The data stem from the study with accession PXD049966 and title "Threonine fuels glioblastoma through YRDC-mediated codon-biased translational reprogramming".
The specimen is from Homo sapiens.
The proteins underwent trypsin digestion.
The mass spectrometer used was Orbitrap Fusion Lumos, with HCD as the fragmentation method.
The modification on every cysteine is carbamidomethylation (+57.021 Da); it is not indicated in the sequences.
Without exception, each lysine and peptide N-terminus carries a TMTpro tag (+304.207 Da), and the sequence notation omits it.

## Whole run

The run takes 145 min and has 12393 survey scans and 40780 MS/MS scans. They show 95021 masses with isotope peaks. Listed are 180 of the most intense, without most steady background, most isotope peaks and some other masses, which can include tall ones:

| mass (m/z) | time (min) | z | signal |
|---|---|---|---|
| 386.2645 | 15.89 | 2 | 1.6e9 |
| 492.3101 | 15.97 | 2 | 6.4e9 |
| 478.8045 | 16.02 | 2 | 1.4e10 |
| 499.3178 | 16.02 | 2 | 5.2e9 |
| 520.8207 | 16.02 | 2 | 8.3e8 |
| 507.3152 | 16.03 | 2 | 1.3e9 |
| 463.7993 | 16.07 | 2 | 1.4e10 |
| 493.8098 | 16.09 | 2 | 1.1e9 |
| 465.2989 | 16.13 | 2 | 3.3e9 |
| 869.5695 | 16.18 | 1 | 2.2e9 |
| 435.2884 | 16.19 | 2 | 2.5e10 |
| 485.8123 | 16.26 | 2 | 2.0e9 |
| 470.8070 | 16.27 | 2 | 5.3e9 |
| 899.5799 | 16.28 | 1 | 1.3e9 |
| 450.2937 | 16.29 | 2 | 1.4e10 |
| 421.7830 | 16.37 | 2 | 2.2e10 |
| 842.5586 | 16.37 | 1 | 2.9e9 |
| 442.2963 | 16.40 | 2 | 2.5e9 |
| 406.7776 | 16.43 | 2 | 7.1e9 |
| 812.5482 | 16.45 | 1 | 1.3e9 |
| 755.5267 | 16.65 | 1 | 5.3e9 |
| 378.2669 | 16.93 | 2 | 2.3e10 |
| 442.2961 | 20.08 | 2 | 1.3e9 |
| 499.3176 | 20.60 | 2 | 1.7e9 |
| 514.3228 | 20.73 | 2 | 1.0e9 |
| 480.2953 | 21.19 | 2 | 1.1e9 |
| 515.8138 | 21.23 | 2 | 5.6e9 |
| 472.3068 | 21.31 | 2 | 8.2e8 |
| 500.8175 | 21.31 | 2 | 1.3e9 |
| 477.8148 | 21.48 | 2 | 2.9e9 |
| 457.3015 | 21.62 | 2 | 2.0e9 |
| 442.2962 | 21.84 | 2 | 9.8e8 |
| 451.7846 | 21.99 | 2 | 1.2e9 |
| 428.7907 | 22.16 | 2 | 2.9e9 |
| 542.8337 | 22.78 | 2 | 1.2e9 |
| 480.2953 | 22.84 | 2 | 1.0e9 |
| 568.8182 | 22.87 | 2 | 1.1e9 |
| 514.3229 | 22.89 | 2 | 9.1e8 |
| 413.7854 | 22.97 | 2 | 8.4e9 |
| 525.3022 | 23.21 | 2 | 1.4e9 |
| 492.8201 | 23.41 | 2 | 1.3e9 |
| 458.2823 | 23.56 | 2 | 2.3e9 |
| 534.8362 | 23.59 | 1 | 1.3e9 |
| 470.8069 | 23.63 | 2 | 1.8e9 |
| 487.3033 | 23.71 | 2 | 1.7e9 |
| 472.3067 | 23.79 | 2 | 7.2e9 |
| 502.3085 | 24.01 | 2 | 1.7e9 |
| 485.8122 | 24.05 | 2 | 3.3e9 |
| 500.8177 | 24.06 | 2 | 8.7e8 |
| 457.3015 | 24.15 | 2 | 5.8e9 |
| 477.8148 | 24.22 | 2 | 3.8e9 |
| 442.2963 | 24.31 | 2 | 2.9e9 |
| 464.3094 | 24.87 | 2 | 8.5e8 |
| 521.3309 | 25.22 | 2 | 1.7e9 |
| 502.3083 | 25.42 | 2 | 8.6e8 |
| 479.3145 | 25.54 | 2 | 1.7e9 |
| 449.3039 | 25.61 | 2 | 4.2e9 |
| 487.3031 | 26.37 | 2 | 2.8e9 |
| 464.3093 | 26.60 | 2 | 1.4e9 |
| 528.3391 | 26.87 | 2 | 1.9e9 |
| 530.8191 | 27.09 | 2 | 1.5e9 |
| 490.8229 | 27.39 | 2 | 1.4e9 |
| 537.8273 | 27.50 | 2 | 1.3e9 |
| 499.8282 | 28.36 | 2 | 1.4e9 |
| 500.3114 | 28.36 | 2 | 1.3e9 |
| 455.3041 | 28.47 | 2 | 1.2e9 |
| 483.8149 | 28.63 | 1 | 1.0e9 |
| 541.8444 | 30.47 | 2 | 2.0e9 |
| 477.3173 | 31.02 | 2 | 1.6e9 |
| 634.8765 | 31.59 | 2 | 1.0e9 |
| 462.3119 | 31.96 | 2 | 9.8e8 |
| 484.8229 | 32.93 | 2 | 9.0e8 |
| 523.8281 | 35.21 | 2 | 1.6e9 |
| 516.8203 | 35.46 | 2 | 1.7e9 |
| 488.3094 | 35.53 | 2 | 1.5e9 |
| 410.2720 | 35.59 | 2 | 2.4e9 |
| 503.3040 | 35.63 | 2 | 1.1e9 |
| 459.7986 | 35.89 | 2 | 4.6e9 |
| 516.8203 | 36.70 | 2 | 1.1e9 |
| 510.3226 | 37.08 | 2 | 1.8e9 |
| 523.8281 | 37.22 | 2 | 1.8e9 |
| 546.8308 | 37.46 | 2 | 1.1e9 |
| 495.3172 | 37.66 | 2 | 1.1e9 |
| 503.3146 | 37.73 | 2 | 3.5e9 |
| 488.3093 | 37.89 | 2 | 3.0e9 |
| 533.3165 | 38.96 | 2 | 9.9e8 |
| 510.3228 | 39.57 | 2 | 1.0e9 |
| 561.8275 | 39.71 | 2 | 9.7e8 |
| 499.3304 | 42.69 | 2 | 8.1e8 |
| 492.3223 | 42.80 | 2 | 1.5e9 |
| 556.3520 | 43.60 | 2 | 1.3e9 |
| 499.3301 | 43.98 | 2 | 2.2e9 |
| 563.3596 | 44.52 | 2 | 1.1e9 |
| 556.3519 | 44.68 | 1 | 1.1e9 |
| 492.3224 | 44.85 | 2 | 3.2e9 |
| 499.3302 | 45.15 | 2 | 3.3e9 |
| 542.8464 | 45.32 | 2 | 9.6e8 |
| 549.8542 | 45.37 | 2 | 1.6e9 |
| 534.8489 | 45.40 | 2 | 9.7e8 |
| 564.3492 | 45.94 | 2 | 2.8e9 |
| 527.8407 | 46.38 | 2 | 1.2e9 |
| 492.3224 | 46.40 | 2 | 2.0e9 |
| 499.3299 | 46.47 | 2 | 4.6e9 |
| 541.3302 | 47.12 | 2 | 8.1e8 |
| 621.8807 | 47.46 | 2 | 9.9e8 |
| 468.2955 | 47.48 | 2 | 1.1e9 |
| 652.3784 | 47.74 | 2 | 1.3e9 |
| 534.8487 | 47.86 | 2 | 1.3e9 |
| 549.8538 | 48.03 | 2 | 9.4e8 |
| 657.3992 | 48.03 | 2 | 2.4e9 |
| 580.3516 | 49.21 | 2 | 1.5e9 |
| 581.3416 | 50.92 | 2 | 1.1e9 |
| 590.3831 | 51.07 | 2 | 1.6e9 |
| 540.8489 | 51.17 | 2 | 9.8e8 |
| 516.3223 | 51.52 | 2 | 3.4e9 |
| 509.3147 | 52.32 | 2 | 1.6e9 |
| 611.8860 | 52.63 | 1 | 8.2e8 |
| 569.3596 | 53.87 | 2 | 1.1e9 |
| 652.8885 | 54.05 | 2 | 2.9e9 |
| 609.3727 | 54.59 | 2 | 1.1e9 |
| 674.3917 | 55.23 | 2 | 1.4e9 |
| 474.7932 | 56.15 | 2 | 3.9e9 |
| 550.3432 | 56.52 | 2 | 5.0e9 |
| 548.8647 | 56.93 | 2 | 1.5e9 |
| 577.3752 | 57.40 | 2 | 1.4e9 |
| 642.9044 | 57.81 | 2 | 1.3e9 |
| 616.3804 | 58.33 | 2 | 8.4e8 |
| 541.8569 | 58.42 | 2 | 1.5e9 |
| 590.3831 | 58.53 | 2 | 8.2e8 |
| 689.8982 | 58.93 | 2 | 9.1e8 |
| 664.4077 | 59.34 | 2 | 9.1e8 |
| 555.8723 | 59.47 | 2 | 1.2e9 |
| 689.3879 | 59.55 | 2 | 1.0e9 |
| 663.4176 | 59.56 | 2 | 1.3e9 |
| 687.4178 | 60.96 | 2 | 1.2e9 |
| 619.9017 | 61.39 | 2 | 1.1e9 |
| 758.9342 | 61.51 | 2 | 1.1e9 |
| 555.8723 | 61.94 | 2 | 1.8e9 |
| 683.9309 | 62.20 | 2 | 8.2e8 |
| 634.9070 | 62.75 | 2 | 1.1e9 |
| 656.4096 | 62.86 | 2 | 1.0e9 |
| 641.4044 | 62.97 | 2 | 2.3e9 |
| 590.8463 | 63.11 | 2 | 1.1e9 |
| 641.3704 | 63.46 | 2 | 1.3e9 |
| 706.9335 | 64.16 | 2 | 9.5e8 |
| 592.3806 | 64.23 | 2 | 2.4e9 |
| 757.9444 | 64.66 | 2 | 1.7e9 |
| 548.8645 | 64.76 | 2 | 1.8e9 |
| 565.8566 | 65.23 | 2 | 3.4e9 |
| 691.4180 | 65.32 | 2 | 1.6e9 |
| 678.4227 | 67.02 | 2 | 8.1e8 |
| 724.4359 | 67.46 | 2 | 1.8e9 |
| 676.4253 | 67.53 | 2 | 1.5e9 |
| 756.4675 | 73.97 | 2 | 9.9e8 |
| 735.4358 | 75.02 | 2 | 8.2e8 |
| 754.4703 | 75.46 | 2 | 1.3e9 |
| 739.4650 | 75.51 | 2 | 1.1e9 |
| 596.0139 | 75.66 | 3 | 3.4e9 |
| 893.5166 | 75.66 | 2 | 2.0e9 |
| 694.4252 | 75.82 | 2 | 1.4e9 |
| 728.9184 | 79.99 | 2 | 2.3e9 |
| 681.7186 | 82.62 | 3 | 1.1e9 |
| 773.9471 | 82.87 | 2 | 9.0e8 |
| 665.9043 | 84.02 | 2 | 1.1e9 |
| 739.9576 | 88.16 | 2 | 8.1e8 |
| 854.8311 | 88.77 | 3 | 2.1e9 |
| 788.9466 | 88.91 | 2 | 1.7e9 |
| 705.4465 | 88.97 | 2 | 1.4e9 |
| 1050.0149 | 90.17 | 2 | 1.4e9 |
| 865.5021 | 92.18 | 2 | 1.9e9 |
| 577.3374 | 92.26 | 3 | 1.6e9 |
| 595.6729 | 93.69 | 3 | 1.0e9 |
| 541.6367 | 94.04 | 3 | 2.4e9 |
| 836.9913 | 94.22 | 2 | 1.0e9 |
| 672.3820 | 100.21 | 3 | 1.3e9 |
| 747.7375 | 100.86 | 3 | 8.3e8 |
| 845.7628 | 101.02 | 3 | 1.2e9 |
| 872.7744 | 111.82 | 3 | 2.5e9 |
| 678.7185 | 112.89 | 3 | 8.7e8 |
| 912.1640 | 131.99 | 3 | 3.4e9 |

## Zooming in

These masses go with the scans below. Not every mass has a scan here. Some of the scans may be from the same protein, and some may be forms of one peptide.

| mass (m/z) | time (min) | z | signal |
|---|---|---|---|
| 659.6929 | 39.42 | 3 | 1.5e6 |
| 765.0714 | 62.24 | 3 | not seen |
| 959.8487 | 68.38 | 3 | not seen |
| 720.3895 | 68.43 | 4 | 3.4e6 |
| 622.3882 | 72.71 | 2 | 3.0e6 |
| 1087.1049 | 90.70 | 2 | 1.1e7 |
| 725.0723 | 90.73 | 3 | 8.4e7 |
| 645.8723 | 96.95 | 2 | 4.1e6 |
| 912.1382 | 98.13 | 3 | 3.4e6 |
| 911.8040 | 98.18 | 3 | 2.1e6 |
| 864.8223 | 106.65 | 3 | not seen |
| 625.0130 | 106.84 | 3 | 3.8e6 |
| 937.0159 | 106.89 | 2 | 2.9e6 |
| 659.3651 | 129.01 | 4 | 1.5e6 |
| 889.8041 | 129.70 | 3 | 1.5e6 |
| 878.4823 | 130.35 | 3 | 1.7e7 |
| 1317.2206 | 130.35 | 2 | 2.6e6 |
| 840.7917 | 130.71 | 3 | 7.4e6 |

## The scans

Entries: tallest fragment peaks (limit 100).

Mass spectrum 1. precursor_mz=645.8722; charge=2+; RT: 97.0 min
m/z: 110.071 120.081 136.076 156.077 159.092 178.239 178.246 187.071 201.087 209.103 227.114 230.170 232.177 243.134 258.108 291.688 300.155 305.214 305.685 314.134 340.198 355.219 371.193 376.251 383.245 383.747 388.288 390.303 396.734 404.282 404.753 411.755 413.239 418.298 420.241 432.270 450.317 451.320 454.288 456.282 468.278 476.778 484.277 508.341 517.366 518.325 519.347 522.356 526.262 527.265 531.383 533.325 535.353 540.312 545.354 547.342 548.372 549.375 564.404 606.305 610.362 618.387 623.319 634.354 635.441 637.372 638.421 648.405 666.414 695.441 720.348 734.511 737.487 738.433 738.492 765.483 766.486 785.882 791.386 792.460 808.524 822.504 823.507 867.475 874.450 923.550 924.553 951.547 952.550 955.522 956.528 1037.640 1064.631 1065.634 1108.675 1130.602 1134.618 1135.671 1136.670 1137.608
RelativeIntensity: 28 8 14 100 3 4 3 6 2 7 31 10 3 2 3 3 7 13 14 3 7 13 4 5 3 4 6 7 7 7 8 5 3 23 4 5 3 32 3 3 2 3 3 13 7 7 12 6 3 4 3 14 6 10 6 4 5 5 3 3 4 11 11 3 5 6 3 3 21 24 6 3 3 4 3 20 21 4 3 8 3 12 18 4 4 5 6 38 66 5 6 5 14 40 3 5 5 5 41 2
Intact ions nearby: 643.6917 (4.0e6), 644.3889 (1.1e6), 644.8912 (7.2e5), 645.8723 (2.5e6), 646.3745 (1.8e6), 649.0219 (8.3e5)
ID: LTFVGELAH (prob. 99%)
Source protein: Endoplasmic reticulum mannosyl-oligosaccharide 1,2-alpha-mannosidase (MAN1B1, Q9UKM7)
Explained peaks: 156.077 -> y_1, 951.547 -> b_6, 227.114 -> y_2, 110.071 -> imm. H, 418.298 -> b_1, 666.414 -> b_3, 765.483 -> b_4, 1064.631 -> b_7, 305.214 -> whole tag, 519.347 -> b_2, 822.504 -> b_5, 120.081 -> imm. F, 209.103 -> y_2-H2O, 340.198 -> y_3, 390.303 -> a_1, 300.155 -> internal-GEL, 1135.671 -> b_8, 923.550 -> a_6, 371.193 -> internal-GELA, 526.262 -> y_5, 737.487 -> a_4, 648.405 -> b_3-H2O, 638.421 -> a_3

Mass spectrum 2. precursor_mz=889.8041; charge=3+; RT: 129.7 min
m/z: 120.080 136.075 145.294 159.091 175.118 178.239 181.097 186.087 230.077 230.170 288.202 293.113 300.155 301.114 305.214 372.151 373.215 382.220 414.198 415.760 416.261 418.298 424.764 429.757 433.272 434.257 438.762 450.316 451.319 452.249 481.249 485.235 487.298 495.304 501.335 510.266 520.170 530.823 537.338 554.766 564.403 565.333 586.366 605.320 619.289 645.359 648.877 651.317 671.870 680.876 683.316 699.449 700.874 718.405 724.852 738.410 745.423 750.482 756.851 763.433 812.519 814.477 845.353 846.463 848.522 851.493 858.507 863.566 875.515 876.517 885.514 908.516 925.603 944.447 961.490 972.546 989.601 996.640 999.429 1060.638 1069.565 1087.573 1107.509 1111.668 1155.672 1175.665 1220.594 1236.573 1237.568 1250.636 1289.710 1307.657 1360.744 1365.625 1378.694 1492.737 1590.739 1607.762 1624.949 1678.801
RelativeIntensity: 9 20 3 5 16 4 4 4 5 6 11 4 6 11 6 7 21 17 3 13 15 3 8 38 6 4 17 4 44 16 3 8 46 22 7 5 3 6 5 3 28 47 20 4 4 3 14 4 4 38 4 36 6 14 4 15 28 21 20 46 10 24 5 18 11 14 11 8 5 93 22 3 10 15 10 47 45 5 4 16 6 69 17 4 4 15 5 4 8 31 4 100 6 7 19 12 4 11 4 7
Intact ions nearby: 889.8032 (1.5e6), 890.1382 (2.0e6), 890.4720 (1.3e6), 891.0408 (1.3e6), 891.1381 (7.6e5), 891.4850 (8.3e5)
ID: M[Oxidation]LPTIIADNAGYDSADLVAQLR (prob. 99%)
Source protein: T-complex protein 1 subunit beta (CCT2, P78371)
Explained peaks: 1307.657 -> y_12, 876.517 -> b_5, 1087.573 -> y_10, 972.546 -> y_9, 565.333 -> b_2, 487.298 -> y_4, 763.433 -> b_4, 989.601 -> b_6, 699.449 -> y_6, 1250.636 -> y_11, 745.423 -> b_4-H2O, 814.477 -> y_7, 885.514 -> y_8, 136.075 -> imm. Y, 586.366 -> y_5, 1378.694 -> y_13, 1060.638 -> b_7, 452.249 -> b_1, 175.118 -> y_1, 416.261 -> y_3, 1175.665 -> b_8, 1492.737 -> y_14, 301.114 -> internal-ADN, 858.507 -> b_5-H2O, 288.202 -> y_2, 848.522 -> a_5, 1607.762 -> y_15, 812.519 -> b_5-CH4SO, 925.603 -> b_6-CH4SO, 372.151 -> internal-ADNA, 1678.801 -> y_16, 501.335 -> b_2-CH4SO, 305.214 -> whole tag, 1069.565 -> y_10-H2O, 300.155 -> internal-IAD, 1360.744 -> b_10, 230.077 -> internal-DN, 537.338 -> a_2, 996.640 -> b_7-CH4SO, 186.087 -> internal-NA, 1289.710 -> b_9, 1111.668 -> b_8-CH4SO, 1590.739 -> y_15-NH3, 434.257 -> y_8-H2O²⁺, 414.198 -> internal-IADN

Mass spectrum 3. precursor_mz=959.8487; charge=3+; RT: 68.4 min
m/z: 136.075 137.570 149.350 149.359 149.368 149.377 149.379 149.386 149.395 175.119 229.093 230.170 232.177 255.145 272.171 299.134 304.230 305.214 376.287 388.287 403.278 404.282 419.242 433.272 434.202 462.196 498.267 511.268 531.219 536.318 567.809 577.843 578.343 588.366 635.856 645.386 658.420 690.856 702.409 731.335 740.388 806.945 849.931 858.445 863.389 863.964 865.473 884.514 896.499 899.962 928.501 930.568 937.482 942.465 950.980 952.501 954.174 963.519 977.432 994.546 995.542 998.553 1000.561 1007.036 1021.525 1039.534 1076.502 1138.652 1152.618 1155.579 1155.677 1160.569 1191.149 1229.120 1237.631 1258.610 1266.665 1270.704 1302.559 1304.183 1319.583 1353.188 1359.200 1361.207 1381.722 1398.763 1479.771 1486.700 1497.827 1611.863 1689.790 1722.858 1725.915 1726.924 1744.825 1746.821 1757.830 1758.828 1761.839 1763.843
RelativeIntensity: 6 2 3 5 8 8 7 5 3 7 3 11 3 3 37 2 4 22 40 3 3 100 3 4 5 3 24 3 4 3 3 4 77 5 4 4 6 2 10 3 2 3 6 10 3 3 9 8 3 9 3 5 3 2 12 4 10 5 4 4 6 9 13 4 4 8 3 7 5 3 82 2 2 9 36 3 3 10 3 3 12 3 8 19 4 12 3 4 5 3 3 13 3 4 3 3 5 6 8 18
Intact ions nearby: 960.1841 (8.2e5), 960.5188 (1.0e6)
ID: VPSGGYSSINNVQDPQKPEPR (prob. 99%)
Source protein: Endoplasmic reticulum mannosyl-oligosaccharide 1,2-alpha-mannosidase (MAN1B1, Q9UKM7)
Explained peaks: 404.282 -> b_1, 1155.677 -> y_7, 578.343 -> y_7²⁺, 376.287 -> a_1, 272.171 -> y_2, 1237.631 -> y_20²⁺, 498.267 -> y_4, 305.214 -> whole tag, 1722.858 -> b_14, 1398.763 -> y_9, 954.174 -> precursor-NH3³⁺, 702.409 -> b_5, 1270.704 -> y_8, 1229.120 -> y_20-NH3²⁺, 865.473 -> b_6, 1039.534 -> b_8, 884.514 -> internal-PQKPE, 1138.652 -> y_7-NH3, 175.119 -> y_1, 136.075 -> imm. Y, 658.420 -> internal-PQK, 930.568 -> y_5, 1152.618 -> b_9, 963.519 -> y_14²⁺, 588.366 -> b_3, 1497.827 -> y_10, 1021.525 -> b_8-H2O, 952.501 -> b_7, 635.856 -> y_8²⁺, 1007.036 -> y_15²⁺, 645.386 -> b_4, 1726.924 -> y_12+i, 255.145 -> y_2-NH3, 1479.771 -> b_12, 1266.665 -> b_10, 229.093 -> internal-NN, 1611.863 -> y_11, 1725.915 -> y_12, 462.196 -> internal-PSGGY, 299.134 -> internal-PSGG

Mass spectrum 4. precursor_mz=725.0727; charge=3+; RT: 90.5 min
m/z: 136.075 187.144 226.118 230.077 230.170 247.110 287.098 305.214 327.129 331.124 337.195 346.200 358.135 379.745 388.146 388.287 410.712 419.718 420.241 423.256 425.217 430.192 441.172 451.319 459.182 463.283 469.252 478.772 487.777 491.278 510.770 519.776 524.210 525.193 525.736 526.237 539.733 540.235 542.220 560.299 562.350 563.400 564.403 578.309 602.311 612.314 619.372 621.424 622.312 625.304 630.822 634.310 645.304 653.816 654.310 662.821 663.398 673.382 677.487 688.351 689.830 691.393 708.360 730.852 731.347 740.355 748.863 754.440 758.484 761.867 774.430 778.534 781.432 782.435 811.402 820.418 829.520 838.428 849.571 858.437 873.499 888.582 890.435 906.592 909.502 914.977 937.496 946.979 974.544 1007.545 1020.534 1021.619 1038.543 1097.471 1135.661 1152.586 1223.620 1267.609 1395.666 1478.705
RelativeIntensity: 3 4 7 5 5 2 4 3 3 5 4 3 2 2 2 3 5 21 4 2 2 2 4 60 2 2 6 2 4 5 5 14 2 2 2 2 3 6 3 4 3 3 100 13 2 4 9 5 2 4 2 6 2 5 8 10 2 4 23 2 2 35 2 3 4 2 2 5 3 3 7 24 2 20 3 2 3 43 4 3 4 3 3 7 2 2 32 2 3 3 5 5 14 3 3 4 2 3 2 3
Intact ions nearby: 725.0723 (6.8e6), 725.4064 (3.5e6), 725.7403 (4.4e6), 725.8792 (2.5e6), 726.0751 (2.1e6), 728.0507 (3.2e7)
ID: DASLM[Oxidation]VTNDGATILK (prob. 99%)
Source protein: T-complex protein 1 subunit beta (CCT2, P78371)
Explained peaks: 564.403 -> y_2, 451.319 -> y_1, 838.428 -> b_5, 691.393 -> b_4, 937.496 -> b_6, 778.534 -> y_4, 677.487 -> y_3, 1038.543 -> b_7, 578.309 -> b_3, 906.592 -> y_6, 774.430 -> b_5-CH4SO, 331.124 -> internal-TND, 230.077 -> internal-ND, 1020.534 -> b_7-H2O, 491.278 -> b_2, 1021.619 -> y_7, 420.241 -> b_1, 1152.586 -> b_8, 873.499 -> b_6-CH4SO, 673.382 -> b_4-H2O, 287.098 -> internal-NDG, 849.571 -> y_5, 560.299 -> b_3-H2O, 305.214 -> whole tag, 1478.705 -> b_12-H2O, 1135.661 -> y_8, 1267.609 -> b_9, 888.582 -> y_6-H2O, 974.544 -> b_7-CH4SO, 388.146 -> internal-TNDG, 909.502 -> a_6, 430.192 -> internal-VTND, 247.110 -> internal-M[Oxidation]V, 820.418 -> b_5-H2O, 358.135 -> internal-NDGA, 463.283 -> a_2, 663.398 -> a_4, 1395.666 -> b_11

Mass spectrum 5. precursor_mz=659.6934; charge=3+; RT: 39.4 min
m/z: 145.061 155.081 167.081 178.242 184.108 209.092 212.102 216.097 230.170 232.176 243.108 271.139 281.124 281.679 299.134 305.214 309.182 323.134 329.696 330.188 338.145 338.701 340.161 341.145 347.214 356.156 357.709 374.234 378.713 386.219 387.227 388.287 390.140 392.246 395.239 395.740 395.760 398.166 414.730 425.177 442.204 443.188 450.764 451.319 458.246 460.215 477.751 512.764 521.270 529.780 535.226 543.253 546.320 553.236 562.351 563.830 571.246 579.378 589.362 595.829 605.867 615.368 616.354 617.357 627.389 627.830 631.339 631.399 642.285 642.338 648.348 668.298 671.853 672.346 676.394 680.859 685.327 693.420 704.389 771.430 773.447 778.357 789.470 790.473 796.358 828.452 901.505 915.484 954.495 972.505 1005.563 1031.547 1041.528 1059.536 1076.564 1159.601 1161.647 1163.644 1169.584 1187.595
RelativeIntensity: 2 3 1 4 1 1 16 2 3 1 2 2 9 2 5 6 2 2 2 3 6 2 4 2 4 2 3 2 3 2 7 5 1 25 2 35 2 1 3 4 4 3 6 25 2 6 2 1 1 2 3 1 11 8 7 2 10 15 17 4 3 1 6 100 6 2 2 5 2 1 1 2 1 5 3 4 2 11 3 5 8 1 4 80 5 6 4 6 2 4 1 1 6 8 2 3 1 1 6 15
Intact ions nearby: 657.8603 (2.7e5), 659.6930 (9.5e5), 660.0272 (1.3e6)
ID: SPGAPGGSGSQPNQK (prob. 99%)
Source protein: Zyxin (ZYX, Q15942)
Explained peaks: 617.357 -> b_4, 790.473 -> y_4, 395.740 -> y_4²⁺, 451.319 -> y_1, 392.246 -> b_1, 589.362 -> a_4, 212.102 -> internal-PN, 1187.595 -> b_11, 579.378 -> y_2, 546.320 -> b_3, 693.420 -> y_3, 773.447 -> y_4-NH3, 1059.536 -> b_10, 387.227 -> y_4-NH3²⁺, 562.351 -> y_2-NH3, 1041.528 -> b_10-H2O, 305.214 -> whole tag, 828.452 -> b_7, 1169.584 -> b_11-H2O, 915.484 -> b_8, 299.134 -> internal-PGGS, 672.346 -> y_11-NH3²⁺, 771.430 -> b_6, 972.505 -> b_9, 680.859 -> y_11²⁺, 340.161 -> internal-QPN, 347.214 -> y_3²⁺, 901.505 -> y_5-NH3, 1159.601 -> a_11, 155.081 -> internal-PG, 676.394 -> y_3-NH3, 443.188 -> internal-PGGSGS, 356.156 -> internal-PGGSG, 243.108 -> internal-NQ, 281.679 -> y_2-NH3²⁺, 338.701 -> y_3-NH3²⁺, 954.495 -> b_9-H2O, 216.097 -> internal-SQ, 145.061 -> internal-GS, 1005.563 -> y_6, 1031.547 -> a_10, 184.108 -> internal-PN-CO, 671.853 -> y_11-H2O²⁺

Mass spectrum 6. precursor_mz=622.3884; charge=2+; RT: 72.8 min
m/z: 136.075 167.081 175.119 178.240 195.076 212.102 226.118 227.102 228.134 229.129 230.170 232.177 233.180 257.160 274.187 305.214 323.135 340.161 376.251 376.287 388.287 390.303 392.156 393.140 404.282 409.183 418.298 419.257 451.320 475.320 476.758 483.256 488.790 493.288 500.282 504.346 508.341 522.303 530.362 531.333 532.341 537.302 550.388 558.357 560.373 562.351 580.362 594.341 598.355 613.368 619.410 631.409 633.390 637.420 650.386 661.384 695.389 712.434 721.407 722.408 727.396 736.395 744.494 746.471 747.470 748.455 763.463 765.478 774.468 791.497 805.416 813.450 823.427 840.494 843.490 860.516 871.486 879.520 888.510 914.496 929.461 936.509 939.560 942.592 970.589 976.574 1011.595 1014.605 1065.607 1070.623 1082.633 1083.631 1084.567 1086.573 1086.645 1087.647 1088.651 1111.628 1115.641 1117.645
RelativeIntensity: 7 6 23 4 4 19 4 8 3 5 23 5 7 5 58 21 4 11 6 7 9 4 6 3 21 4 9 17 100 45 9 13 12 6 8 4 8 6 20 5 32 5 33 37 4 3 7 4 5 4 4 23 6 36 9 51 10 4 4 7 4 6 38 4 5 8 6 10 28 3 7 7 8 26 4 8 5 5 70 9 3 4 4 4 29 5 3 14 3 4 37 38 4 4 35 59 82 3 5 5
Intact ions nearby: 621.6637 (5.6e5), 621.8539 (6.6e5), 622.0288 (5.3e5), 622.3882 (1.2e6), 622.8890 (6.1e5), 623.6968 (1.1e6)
ID: VQVLPEVR (prob. 99%)
Source protein: Nectin-2 (NECTIN2, Q92692)
Explained peaks: 274.187 -> y_2, 744.494 -> b_4, 532.341 -> b_2, 970.589 -> b_6, 840.494 -> y_7, 631.409 -> b_3, 175.119 -> y_1, 404.282 -> b_1, 305.214 -> whole tag, 483.256 -> y_4-NH3, 500.282 -> y_4, 376.287 -> a_1, 257.160 -> y_2-NH3, 504.346 -> a_2, 613.368 -> y_5, 712.434 -> y_6, 942.592 -> a_6

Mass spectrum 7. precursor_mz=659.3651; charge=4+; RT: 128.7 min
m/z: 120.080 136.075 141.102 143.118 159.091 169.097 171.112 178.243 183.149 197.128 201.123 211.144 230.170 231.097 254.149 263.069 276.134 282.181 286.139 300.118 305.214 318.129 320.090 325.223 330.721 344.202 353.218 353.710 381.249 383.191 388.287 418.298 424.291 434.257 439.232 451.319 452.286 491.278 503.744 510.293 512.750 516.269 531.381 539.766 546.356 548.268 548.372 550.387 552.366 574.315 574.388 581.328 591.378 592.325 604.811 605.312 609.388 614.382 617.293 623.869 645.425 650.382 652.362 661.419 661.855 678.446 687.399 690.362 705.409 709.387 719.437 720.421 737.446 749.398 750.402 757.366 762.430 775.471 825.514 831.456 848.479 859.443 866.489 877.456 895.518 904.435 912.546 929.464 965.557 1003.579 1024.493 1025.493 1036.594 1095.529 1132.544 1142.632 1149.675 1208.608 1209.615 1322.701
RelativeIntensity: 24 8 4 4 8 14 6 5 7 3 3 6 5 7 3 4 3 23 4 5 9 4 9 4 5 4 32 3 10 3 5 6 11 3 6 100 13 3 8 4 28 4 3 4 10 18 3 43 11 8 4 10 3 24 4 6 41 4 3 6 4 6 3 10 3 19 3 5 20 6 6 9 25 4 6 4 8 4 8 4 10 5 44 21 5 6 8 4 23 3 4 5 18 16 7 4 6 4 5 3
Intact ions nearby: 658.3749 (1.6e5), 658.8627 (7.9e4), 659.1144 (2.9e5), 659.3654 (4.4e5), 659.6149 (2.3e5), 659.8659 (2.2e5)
ID: EGTIGDM[Oxidation]AILGITESFQVK picked at isotope +1 (prob. 99%)
Source protein: T-complex protein 1 subunit beta (CCT2, P78371)
Explained peaks: 451.319 -> y_1, 550.387 -> y_2, 592.325 -> b_3, 120.080 -> imm. F, 877.456 -> b_6, 705.409 -> b_4, 678.446 -> y_3, 1095.529 -> b_8, 661.419 -> y_3-NH3, 305.214 -> whole tag, 320.090 -> internal-GDM[Oxidation], 762.430 -> b_5, 825.514 -> y_4, 912.546 -> y_5, 574.315 -> b_3-H2O, 895.518 -> y_5-NH3, 300.118 -> internal-TES-H2O, 859.443 -> b_6-H2O, 1209.615 -> b_9+i, 1025.493 -> b_7+i, 1142.632 -> y_7, 1024.493 -> b_7, 318.129 -> internal-TES, 1208.608 -> b_9, 286.139 -> internal-IGD, 434.257 -> b_1, 491.278 -> b_2, 687.399 -> b_4-H2O

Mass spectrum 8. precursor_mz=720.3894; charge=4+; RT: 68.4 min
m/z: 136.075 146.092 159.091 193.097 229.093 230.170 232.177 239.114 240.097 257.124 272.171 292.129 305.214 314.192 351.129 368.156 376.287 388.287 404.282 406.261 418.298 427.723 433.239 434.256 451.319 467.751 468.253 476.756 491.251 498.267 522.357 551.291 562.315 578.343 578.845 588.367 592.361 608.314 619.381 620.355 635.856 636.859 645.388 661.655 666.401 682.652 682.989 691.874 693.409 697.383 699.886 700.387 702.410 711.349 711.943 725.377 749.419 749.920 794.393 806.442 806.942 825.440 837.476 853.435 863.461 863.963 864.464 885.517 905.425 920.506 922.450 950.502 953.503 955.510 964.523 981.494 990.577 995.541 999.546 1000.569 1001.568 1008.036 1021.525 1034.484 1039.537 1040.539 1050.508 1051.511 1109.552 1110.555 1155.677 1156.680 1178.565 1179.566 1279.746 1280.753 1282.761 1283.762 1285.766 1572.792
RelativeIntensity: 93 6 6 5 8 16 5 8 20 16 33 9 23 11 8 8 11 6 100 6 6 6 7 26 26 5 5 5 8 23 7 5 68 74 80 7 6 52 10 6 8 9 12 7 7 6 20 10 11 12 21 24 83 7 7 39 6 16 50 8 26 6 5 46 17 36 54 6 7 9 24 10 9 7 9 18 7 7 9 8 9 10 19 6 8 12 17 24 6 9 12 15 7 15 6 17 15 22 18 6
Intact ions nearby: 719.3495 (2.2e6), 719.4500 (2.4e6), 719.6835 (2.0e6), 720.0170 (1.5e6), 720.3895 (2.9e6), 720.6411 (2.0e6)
ID: VPSGGYSSINNVQDPQKPEPR picked at isotope +1 (prob. 99%)
Source protein: Endoplasmic reticulum mannosyl-oligosaccharide 1,2-alpha-mannosidase (MAN1B1, Q9UKM7)
Explained peaks: 404.282 -> b_1, 136.075 -> imm. Y, 702.410 -> b_5, 578.845 -> y_7²⁺+i, 578.343 -> y_7²⁺, 864.464 -> y_12²⁺+2i, 863.963 -> y_12²⁺+i, 272.171 -> y_2, 806.942 -> y_11²⁺+i, 700.387 -> y_9²⁺+i, 498.267 -> y_4, 305.214 -> whole tag, 699.886 -> y_9²⁺, 1021.525 -> b_8-H2O, 863.461 -> y_12²⁺, 749.920 -> y_10²⁺+i, 1156.680 -> y_7+i, 1040.539 -> b_8+i, 645.388 -> b_4, 1155.677 -> y_7, 376.287 -> a_1, 635.856 -> y_8²⁺, 806.442 -> y_11²⁺, 1039.537 -> b_8, 588.367 -> b_3, 749.419 -> y_10²⁺

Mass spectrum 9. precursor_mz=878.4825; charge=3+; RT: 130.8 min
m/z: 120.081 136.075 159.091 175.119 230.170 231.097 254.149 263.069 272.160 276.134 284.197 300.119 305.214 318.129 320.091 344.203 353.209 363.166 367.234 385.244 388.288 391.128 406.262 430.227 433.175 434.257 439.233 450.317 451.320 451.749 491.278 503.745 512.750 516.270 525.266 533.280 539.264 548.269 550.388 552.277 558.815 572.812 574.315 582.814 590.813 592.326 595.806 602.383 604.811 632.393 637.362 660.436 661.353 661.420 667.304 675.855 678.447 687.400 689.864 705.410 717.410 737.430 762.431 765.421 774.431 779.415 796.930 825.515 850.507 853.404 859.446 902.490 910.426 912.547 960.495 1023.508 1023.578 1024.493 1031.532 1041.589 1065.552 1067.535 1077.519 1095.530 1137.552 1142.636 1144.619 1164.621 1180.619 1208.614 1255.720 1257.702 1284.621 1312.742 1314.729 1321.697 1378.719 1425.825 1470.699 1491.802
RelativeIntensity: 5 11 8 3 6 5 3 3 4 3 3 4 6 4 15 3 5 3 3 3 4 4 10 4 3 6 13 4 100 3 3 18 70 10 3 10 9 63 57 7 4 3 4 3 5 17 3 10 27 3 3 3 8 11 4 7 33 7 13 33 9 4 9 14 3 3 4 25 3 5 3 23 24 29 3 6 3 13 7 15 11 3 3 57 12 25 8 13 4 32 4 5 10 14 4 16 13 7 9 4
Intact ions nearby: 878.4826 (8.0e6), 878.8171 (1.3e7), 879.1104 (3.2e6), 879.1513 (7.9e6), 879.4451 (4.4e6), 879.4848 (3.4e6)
ID: EGTIGDM[Oxidation]AILGITESFQVK (prob. 99%)
Source protein: T-complex protein 1 subunit beta (CCT2, P78371)
Explained peaks: 451.320 -> y_1, 1095.530 -> b_8, 550.388 -> y_2, 705.410 -> b_4, 678.447 -> y_3, 1208.614 -> b_9, 912.547 -> y_5, 1142.636 -> y_7, 825.515 -> y_4, 592.326 -> b_3, 1321.697 -> b_10, 320.091 -> internal-GDM[Oxidation], 1041.589 -> y_6, 1312.742 -> y_9, 1378.719 -> b_11, 1024.493 -> b_7, 661.420 -> y_3-NH3, 406.262 -> a_1, 762.431 -> b_5, 1144.619 -> b_9-CH4SO, 1031.532 -> b_8-CH4SO, 687.400 -> b_4-H2O, 1425.825 -> y_10, 434.257 -> b_1, 305.214 -> whole tag, 120.081 -> imm. F, 1257.702 -> b_10-CH4SO, 231.097 -> internal-TE, 318.129 -> internal-TES, 1491.802 -> b_12, 300.119 -> internal-TES-H2O, 1180.619 -> a_9, 1255.720 -> y_8, 391.128 -> internal-GDM[Oxidation]A, 1314.729 -> b_11-CH4SO, 574.315 -> b_3-H2O, 272.160 -> internal-GTI, 660.436 -> y_3-H2O, 276.134 -> internal-FQ, 1067.535 -> a_8, 284.197 -> internal-ILG, 263.069 -> internal-DM[Oxidation], 859.446 -> b_6-H2O, 1077.519 -> b_8-H2O, 254.149 -> internal-GTI-H2O, 960.495 -> b_7-CH4SO, 1023.578 -> y_6-H2O, 385.244 -> internal-LGIT, 363.166 -> internal-SFQ, 433.175 -> internal-IGDM[Oxidation], 491.278 -> b_2

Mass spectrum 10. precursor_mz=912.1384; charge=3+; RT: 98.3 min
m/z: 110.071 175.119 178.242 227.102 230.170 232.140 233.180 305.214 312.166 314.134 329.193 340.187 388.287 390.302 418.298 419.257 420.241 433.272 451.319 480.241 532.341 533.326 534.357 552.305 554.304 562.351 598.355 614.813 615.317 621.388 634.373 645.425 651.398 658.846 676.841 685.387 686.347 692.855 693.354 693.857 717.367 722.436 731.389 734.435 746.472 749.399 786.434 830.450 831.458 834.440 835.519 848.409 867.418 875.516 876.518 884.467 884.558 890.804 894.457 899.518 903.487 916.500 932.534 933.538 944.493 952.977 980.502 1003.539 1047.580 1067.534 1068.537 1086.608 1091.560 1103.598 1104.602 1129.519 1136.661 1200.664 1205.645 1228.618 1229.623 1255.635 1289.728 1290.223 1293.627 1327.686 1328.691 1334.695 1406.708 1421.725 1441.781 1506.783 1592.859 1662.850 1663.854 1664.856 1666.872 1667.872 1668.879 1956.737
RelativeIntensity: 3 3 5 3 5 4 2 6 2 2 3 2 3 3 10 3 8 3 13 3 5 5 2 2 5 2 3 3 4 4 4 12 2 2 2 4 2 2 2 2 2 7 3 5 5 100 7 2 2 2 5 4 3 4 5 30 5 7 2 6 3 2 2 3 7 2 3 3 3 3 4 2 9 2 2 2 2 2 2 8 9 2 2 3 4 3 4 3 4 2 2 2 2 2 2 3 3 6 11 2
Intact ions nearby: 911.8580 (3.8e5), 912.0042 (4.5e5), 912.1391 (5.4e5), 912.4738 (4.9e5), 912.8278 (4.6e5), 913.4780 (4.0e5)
ID: QM[Oxidation]ETGLSPEIVHFNLYPQPGR picked at isotope +1 (prob. 99%)
Source protein: Endoplasmic reticulum mannosyl-oligosaccharide 1,2-alpha-mannosidase (MAN1B1, Q9UKM7)
Explained peaks: 1668.879 -> y_14+2i, 1091.560 -> y_9, 1229.623 -> b_9-CH4SO, 1228.618 -> y_10, 944.493 -> y_8, 1667.872 -> y_14+i, 305.214 -> whole tag, 554.304 -> y_5, 232.140 -> y_2, 1068.537 -> y_19-H2O²⁺, 1406.708 -> b_10, 1328.691 -> y_11+i, 1293.627 -> b_9, 615.317 -> y_10²⁺+i, 1067.534 -> b_7, 980.502 -> b_6, 433.272 -> b_1, 110.071 -> imm. H, 1666.872 -> y_14, 329.193 -> y_3, 175.119 -> y_1, 614.813 -> y_10²⁺, 1327.686 -> y_11, 867.418 -> b_5, 1003.539 -> b_7-CH4SO, 717.367 -> y_6, 831.458 -> y_7+i, 916.500 -> b_6-CH4SO, 312.166 -> y_3-NH3, 1441.781 -> b_11-CH4SO, 830.450 -> y_7

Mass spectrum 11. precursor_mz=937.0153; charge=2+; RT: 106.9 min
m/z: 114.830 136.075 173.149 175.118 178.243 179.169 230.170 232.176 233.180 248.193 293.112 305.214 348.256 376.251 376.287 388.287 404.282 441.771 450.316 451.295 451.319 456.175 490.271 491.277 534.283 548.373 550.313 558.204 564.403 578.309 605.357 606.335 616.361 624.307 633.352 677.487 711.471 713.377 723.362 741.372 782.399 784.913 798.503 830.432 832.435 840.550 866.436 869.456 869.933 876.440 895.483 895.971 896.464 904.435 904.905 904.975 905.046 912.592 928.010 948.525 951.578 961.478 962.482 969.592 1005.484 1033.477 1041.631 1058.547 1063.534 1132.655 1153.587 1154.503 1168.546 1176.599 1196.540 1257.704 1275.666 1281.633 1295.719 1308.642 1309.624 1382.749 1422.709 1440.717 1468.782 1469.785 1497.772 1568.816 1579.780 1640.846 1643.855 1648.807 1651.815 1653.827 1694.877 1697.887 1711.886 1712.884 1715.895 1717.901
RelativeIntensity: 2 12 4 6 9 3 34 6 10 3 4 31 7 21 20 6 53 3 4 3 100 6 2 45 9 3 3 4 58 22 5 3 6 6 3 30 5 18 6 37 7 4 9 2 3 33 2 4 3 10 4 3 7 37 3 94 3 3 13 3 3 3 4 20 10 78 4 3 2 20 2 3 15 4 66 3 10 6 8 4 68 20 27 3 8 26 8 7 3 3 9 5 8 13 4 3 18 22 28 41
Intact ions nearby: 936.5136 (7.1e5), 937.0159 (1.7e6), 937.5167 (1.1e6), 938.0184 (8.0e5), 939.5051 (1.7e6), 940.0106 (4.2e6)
ID: ADSYYEYLLK (prob. 99%)
Source protein: Endoplasmic reticulum mannosyl-oligosaccharide 1,2-alpha-mannosidase (MAN1B1, Q9UKM7)
Explained peaks: 451.319 -> y_1, 1033.477 -> b_6, 1309.624 -> b_8, 1196.540 -> b_7, 564.403 -> y_2, 491.277 -> b_2, 741.372 -> b_4, 904.435 -> b_5, 840.550 -> y_4, 305.214 -> whole tag, 677.487 -> y_3, 1422.709 -> b_9, 578.309 -> b_3, 376.251 -> b_1, 1382.749 -> y_8, 969.592 -> y_5, 1132.655 -> y_6, 713.377 -> a_4, 1168.546 -> a_7, 928.010 -> precursor-H2O²⁺, 136.075 -> imm. Y, 876.440 -> a_5, 1005.484 -> a_6, 1497.772 -> y_9, 1295.719 -> y_7, 348.256 -> a_1, 456.175 -> internal-YYE, 723.362 -> b_4-H2O, 1281.633 -> a_8, 293.112 -> internal-YE, 951.578 -> y_5-H2O, 550.313 -> a_3

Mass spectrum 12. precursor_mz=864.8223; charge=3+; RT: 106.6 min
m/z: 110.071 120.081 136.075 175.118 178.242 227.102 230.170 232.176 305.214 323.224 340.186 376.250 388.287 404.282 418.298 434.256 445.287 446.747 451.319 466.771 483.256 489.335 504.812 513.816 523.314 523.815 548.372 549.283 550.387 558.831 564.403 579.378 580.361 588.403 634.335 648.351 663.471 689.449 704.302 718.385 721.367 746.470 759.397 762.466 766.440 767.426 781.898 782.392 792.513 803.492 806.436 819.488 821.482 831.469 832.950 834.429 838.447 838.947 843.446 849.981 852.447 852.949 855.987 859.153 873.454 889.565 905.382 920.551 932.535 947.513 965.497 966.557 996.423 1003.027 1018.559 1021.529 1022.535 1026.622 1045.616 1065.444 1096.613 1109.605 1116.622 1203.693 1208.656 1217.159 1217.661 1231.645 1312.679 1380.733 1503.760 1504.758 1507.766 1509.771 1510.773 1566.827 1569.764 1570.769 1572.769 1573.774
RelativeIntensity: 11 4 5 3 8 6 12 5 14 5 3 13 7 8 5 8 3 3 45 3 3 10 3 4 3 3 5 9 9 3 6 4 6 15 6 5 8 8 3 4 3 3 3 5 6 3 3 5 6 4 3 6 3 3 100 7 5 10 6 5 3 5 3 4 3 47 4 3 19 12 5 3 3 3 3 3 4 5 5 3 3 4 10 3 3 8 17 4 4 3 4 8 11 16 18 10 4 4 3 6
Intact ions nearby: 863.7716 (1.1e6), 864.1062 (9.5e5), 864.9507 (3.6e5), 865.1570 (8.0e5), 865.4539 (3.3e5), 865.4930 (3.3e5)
ID: ALVTGGEIASTFDHPELVK (prob. 99%)
Source protein: T-complex protein 1 subunit beta (CCT2, P78371)
Explained peaks: 889.565 -> y_5, 451.319 -> y_1, 932.535 -> b_7, 588.403 -> b_3, 305.214 -> whole tag, 376.250 -> b_1, 110.071 -> imm. H, 1566.827 -> b_13, 489.335 -> b_2, 550.387 -> y_2, 663.471 -> y_3, 689.449 -> b_4, 843.446 -> b_14-H2O²⁺, 792.513 -> y_4, 852.949 -> b_14²⁺+i, 1026.622 -> y_6, 1045.616 -> b_8, 965.497 -> b_16²⁺, 120.081 -> imm. F, 859.153 -> precursor-NH3³⁺, 803.492 -> b_6, 513.816 -> y_6²⁺, 1003.027 -> y_16²⁺, 445.287 -> y_5²⁺, 852.447 -> b_14²⁺, 504.812 -> y_6-H2O²⁺, 1203.693 -> b_10, 746.470 -> b_5, 340.186 -> internal-PEL

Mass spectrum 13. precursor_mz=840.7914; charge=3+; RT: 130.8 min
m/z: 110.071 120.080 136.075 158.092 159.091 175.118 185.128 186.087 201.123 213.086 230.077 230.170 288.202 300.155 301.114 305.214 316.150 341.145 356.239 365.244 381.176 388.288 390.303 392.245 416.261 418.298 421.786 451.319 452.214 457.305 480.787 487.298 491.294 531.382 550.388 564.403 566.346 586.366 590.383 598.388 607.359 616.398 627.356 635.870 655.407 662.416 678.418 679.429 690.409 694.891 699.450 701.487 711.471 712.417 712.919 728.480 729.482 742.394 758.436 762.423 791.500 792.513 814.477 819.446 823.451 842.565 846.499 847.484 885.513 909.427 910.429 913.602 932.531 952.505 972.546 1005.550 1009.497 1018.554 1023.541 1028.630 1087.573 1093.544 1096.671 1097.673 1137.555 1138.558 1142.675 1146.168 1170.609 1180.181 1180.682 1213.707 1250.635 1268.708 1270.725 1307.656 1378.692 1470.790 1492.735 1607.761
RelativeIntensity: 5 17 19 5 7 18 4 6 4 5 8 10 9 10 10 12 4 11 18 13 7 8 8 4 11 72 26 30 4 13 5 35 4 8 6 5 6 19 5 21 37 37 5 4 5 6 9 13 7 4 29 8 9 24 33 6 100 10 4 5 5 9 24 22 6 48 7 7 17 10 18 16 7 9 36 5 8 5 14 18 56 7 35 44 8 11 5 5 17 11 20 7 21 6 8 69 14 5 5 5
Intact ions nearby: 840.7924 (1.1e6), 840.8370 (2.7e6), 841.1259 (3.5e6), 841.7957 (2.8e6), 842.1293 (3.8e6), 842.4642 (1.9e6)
Compared with scan 2, this peptide measures about 147.04 Da lighter. Shared peaks include scan 2's y_8, y_9, y_10, y_11, y_12, y_13, y_14 and y_15. Moved by the same mass: that scan's b_2 to 418.298 (b_1 here), b_4 to 616.398 (b_3 here), b_5 to 729.482 (b_4 here), b_6 to 842.565 (b_5 here), b_7 to 913.602 (b_6 here).
ID: LPTIIADNAGYDSADLVAQLR (prob. 99%)
Source protein: T-complex protein 1 subunit beta (CCT2, P78371)
Explained peaks: 729.482 -> b_4, 418.298 -> b_1, 1307.656 -> y_12, 1087.573 -> y_10, 842.565 -> b_5, 616.398 -> b_3, 972.546 -> y_9, 487.298 -> y_4, 699.450 -> y_6, 814.477 -> y_7, 1250.635 -> y_11, 598.388 -> b_3-H2O, 586.366 -> y_5, 136.075 -> imm. Y, 175.118 -> y_1, 1028.630 -> b_7, 885.513 -> y_8, 913.602 -> b_6, 1378.692 -> y_13, 305.214 -> whole tag, 416.261 -> y_3, 300.155 -> internal-IAD, 301.114 -> internal-ADN, 288.202 -> y_2, 711.471 -> b_4-H2O, 230.077 -> internal-DN, 1270.725 -> b_10, 390.303 -> a_1, 701.487 -> a_4, 1213.707 -> b_9, 186.087 -> internal-NA, 1142.675 -> b_8, 1492.735 -> y_14, 1607.761 -> y_15, 158.092 -> y_1-NH3, 185.128 -> internal-IA

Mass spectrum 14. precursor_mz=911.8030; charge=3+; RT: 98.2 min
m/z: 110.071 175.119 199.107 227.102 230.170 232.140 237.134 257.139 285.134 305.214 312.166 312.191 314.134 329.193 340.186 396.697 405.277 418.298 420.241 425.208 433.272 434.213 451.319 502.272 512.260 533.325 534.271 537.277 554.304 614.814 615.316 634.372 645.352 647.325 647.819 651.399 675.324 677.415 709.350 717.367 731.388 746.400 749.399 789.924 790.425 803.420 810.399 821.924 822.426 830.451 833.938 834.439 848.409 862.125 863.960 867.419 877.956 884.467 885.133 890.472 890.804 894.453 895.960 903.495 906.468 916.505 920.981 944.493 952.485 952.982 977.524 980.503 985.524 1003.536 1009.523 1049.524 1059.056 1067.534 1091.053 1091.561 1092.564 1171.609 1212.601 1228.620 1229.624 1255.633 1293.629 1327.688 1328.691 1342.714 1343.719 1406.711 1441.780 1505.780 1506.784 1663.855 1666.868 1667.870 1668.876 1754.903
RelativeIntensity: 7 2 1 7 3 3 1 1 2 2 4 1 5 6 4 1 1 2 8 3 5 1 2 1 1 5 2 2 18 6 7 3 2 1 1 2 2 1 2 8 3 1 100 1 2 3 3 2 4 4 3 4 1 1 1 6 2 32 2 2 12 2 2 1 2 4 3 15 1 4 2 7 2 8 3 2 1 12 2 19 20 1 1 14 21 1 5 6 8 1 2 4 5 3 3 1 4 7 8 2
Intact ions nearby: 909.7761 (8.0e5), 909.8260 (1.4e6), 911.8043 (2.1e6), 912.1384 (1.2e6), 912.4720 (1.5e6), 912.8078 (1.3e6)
ID: QM[Oxidation]ETGLSPEIVHFNLYPQPGR (prob. 99%)
Source protein: Endoplasmic reticulum mannosyl-oligosaccharide 1,2-alpha-mannosidase (MAN1B1, Q9UKM7)
Explained peaks: 1229.624 -> b_9-CH4SO, 1092.564 -> y_9+i, 1091.561 -> y_9, 554.304 -> y_5, 944.493 -> y_8, 1228.620 -> y_10, 1067.534 -> b_7, 717.367 -> y_6, 1668.876 -> y_14+2i, 1003.536 -> b_7-CH4SO, 1328.691 -> y_11+i, 110.071 -> imm. H, 615.316 -> y_10²⁺+i, 980.503 -> b_6, 1667.870 -> y_14+i, 1327.688 -> y_11, 329.193 -> y_3, 867.419 -> b_5, 614.814 -> y_10²⁺, 1293.629 -> b_9, 1441.780 -> b_11-CH4SO, 433.272 -> b_1, 314.134 -> internal-SPE, 830.451 -> y_7, 1666.868 -> y_14, 1406.711 -> b_10, 916.505 -> b_6-CH4SO, 312.166 -> y_3-NH3, 822.426 -> b_12²⁺+i, 834.439 -> y_14²⁺+i, 340.186 -> internal-PEI, 1506.784 -> b_11+i, 803.420 -> b_5-CH4SO, 1505.780 -> b_11, 810.399 -> b_4, 833.938 -> y_14²⁺, 232.140 -> y_2, 1049.524 -> b_7-H2O, 175.119 -> y_1, 709.350 -> b_3, 821.924 -> b_12²⁺, 305.214 -> whole tag, 537.277 -> y_5-NH3, 890.472 -> precursor-CH4SO³⁺, 1343.719 -> b_10-CH4SO+i, 645.352 -> b_3-CH4SO, 1342.714 -> b_10-CH4SO, 512.260 -> internal-HFNL, 746.400 -> b_4-CH4SO, 952.485 -> b_14²⁺, 405.277 -> a_1

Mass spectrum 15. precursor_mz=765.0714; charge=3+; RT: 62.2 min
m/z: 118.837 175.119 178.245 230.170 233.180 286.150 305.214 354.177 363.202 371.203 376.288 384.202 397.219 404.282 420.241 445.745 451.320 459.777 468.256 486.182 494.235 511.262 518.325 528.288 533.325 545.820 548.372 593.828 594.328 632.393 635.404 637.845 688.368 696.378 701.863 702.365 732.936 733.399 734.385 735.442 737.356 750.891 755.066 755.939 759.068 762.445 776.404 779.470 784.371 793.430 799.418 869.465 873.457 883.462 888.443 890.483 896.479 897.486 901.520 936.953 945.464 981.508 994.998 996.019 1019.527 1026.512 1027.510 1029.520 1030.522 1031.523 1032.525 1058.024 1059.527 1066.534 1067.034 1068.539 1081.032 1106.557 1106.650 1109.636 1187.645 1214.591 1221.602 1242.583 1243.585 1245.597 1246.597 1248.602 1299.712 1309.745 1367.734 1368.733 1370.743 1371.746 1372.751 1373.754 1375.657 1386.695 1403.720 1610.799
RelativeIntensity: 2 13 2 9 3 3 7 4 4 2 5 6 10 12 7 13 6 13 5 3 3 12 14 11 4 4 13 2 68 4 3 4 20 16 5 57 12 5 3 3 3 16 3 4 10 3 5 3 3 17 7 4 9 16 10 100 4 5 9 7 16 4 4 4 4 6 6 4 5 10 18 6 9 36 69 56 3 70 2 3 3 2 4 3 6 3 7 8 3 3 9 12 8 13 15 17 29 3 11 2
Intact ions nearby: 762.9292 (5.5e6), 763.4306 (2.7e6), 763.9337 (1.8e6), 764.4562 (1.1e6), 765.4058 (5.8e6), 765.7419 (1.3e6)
ID: VNPFRPGDSEPPPAPGAQR (prob. 99%)
Source protein: Zyxin (ZYX, Q15942)
Explained peaks: 890.483 -> y_9, 1106.557 -> y_11, 594.328 -> b_8²⁺, 702.365 -> b_10²⁺, 1375.657 -> y_14, 793.430 -> y_8, 945.464 -> y_18²⁺, 883.462 -> b_14²⁺, 750.891 -> b_11²⁺, 696.378 -> y_7, 518.325 -> b_2, 445.745 -> y_9²⁺, 459.777 -> b_5²⁺, 175.119 -> y_1, 404.282 -> b_1, 511.262 -> y_5-NH3, 528.288 -> y_5, 1403.720 -> b_10, 759.068 -> precursor-H2O³⁺, 397.219 -> y_8²⁺, 888.443 -> y_17²⁺, 901.520 -> b_5-NH3, 873.457 -> y_9-NH3, 305.214 -> whole tag, 936.953 -> y_18-NH3²⁺, 799.418 -> b_12²⁺, 376.288 -> a_1, 776.404 -> y_8-NH3, 354.177 -> internal-PGAQ, 1019.527 -> y_10, 996.019 -> b_17²⁺, 637.845 -> b_9²⁺, 363.202 -> internal-PPPA, 762.445 -> b_4, 1187.645 -> b_8, 486.182 -> internal-PGDSE, 286.150 -> y_2-NH3, 1386.695 -> b_10-NH3

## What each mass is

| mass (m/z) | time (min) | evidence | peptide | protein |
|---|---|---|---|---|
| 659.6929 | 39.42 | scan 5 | SPGAPGGSGSQPNQK | ZYX |
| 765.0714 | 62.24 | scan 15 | VNPFRPGDSEPPPAPGAQR | ZYX |
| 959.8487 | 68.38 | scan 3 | VPSGGYSSINNVQDPQKPEPR | MAN1B1 |
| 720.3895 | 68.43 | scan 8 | VPSGGYSSINNVQDPQKPEPR picked at isotope +1 | MAN1B1 |
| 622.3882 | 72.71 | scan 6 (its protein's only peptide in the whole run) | VQVLPEVR | NECTIN2 (rests on one peptide) |
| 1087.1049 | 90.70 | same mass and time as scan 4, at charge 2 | DASLM[Oxidation]VTNDGATILK | CCT2 |
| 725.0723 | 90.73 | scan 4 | DASLM[Oxidation]VTNDGATILK | CCT2 |
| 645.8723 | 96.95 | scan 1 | LTFVGELAH | MAN1B1 |
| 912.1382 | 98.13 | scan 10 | QM[Oxidation]ETGLSPEIVHFNLYPQPGR picked at isotope +1 | MAN1B1 |
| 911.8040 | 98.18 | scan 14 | QM[Oxidation]ETGLSPEIVHFNLYPQPGR | MAN1B1 |
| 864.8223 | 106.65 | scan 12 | ALVTGGEIASTFDHPELVK | CCT2 |
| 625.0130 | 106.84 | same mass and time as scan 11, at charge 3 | ADSYYEYLLK | MAN1B1 |
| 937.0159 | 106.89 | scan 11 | ADSYYEYLLK | MAN1B1 |
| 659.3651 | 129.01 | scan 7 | EGTIGDM[Oxidation]AILGITESFQVK picked at isotope +1 | CCT2 |
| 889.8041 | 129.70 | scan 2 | M[Oxidation]LPTIIADNAGYDSADLVAQLR | CCT2 |
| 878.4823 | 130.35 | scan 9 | EGTIGDM[Oxidation]AILGITESFQVK | CCT2 |
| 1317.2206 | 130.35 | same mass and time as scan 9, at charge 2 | EGTIGDM[Oxidation]AILGITESFQVK | CCT2 |
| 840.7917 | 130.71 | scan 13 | LPTIIADNAGYDSADLVAQLR | CCT2 |

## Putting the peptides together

- Scans 1, 3, 8, 10, 11 and 14: 4 peptides of Endoplasmic reticulum mannosyl-oligosaccharide 1,2-alpha-mannosidase (MAN1B1, Q9UKM7). These scans cover residues 462-471, 507-515, 562-582 and 633-653 of its 699 residues.
- Scans 2, 4, 7, 9, 12 and 13: 5 peptides of T-complex protein 1 subunit beta (CCT2, P78371). These scans cover residues 58-72, 324-342, 445-466 and 482-500 of its 535 residues.
- Scans 5 and 15: 2 peptides of Zyxin (ZYX, Q15942). These scans cover residues 36-54 and 281-295 of its 572 residues.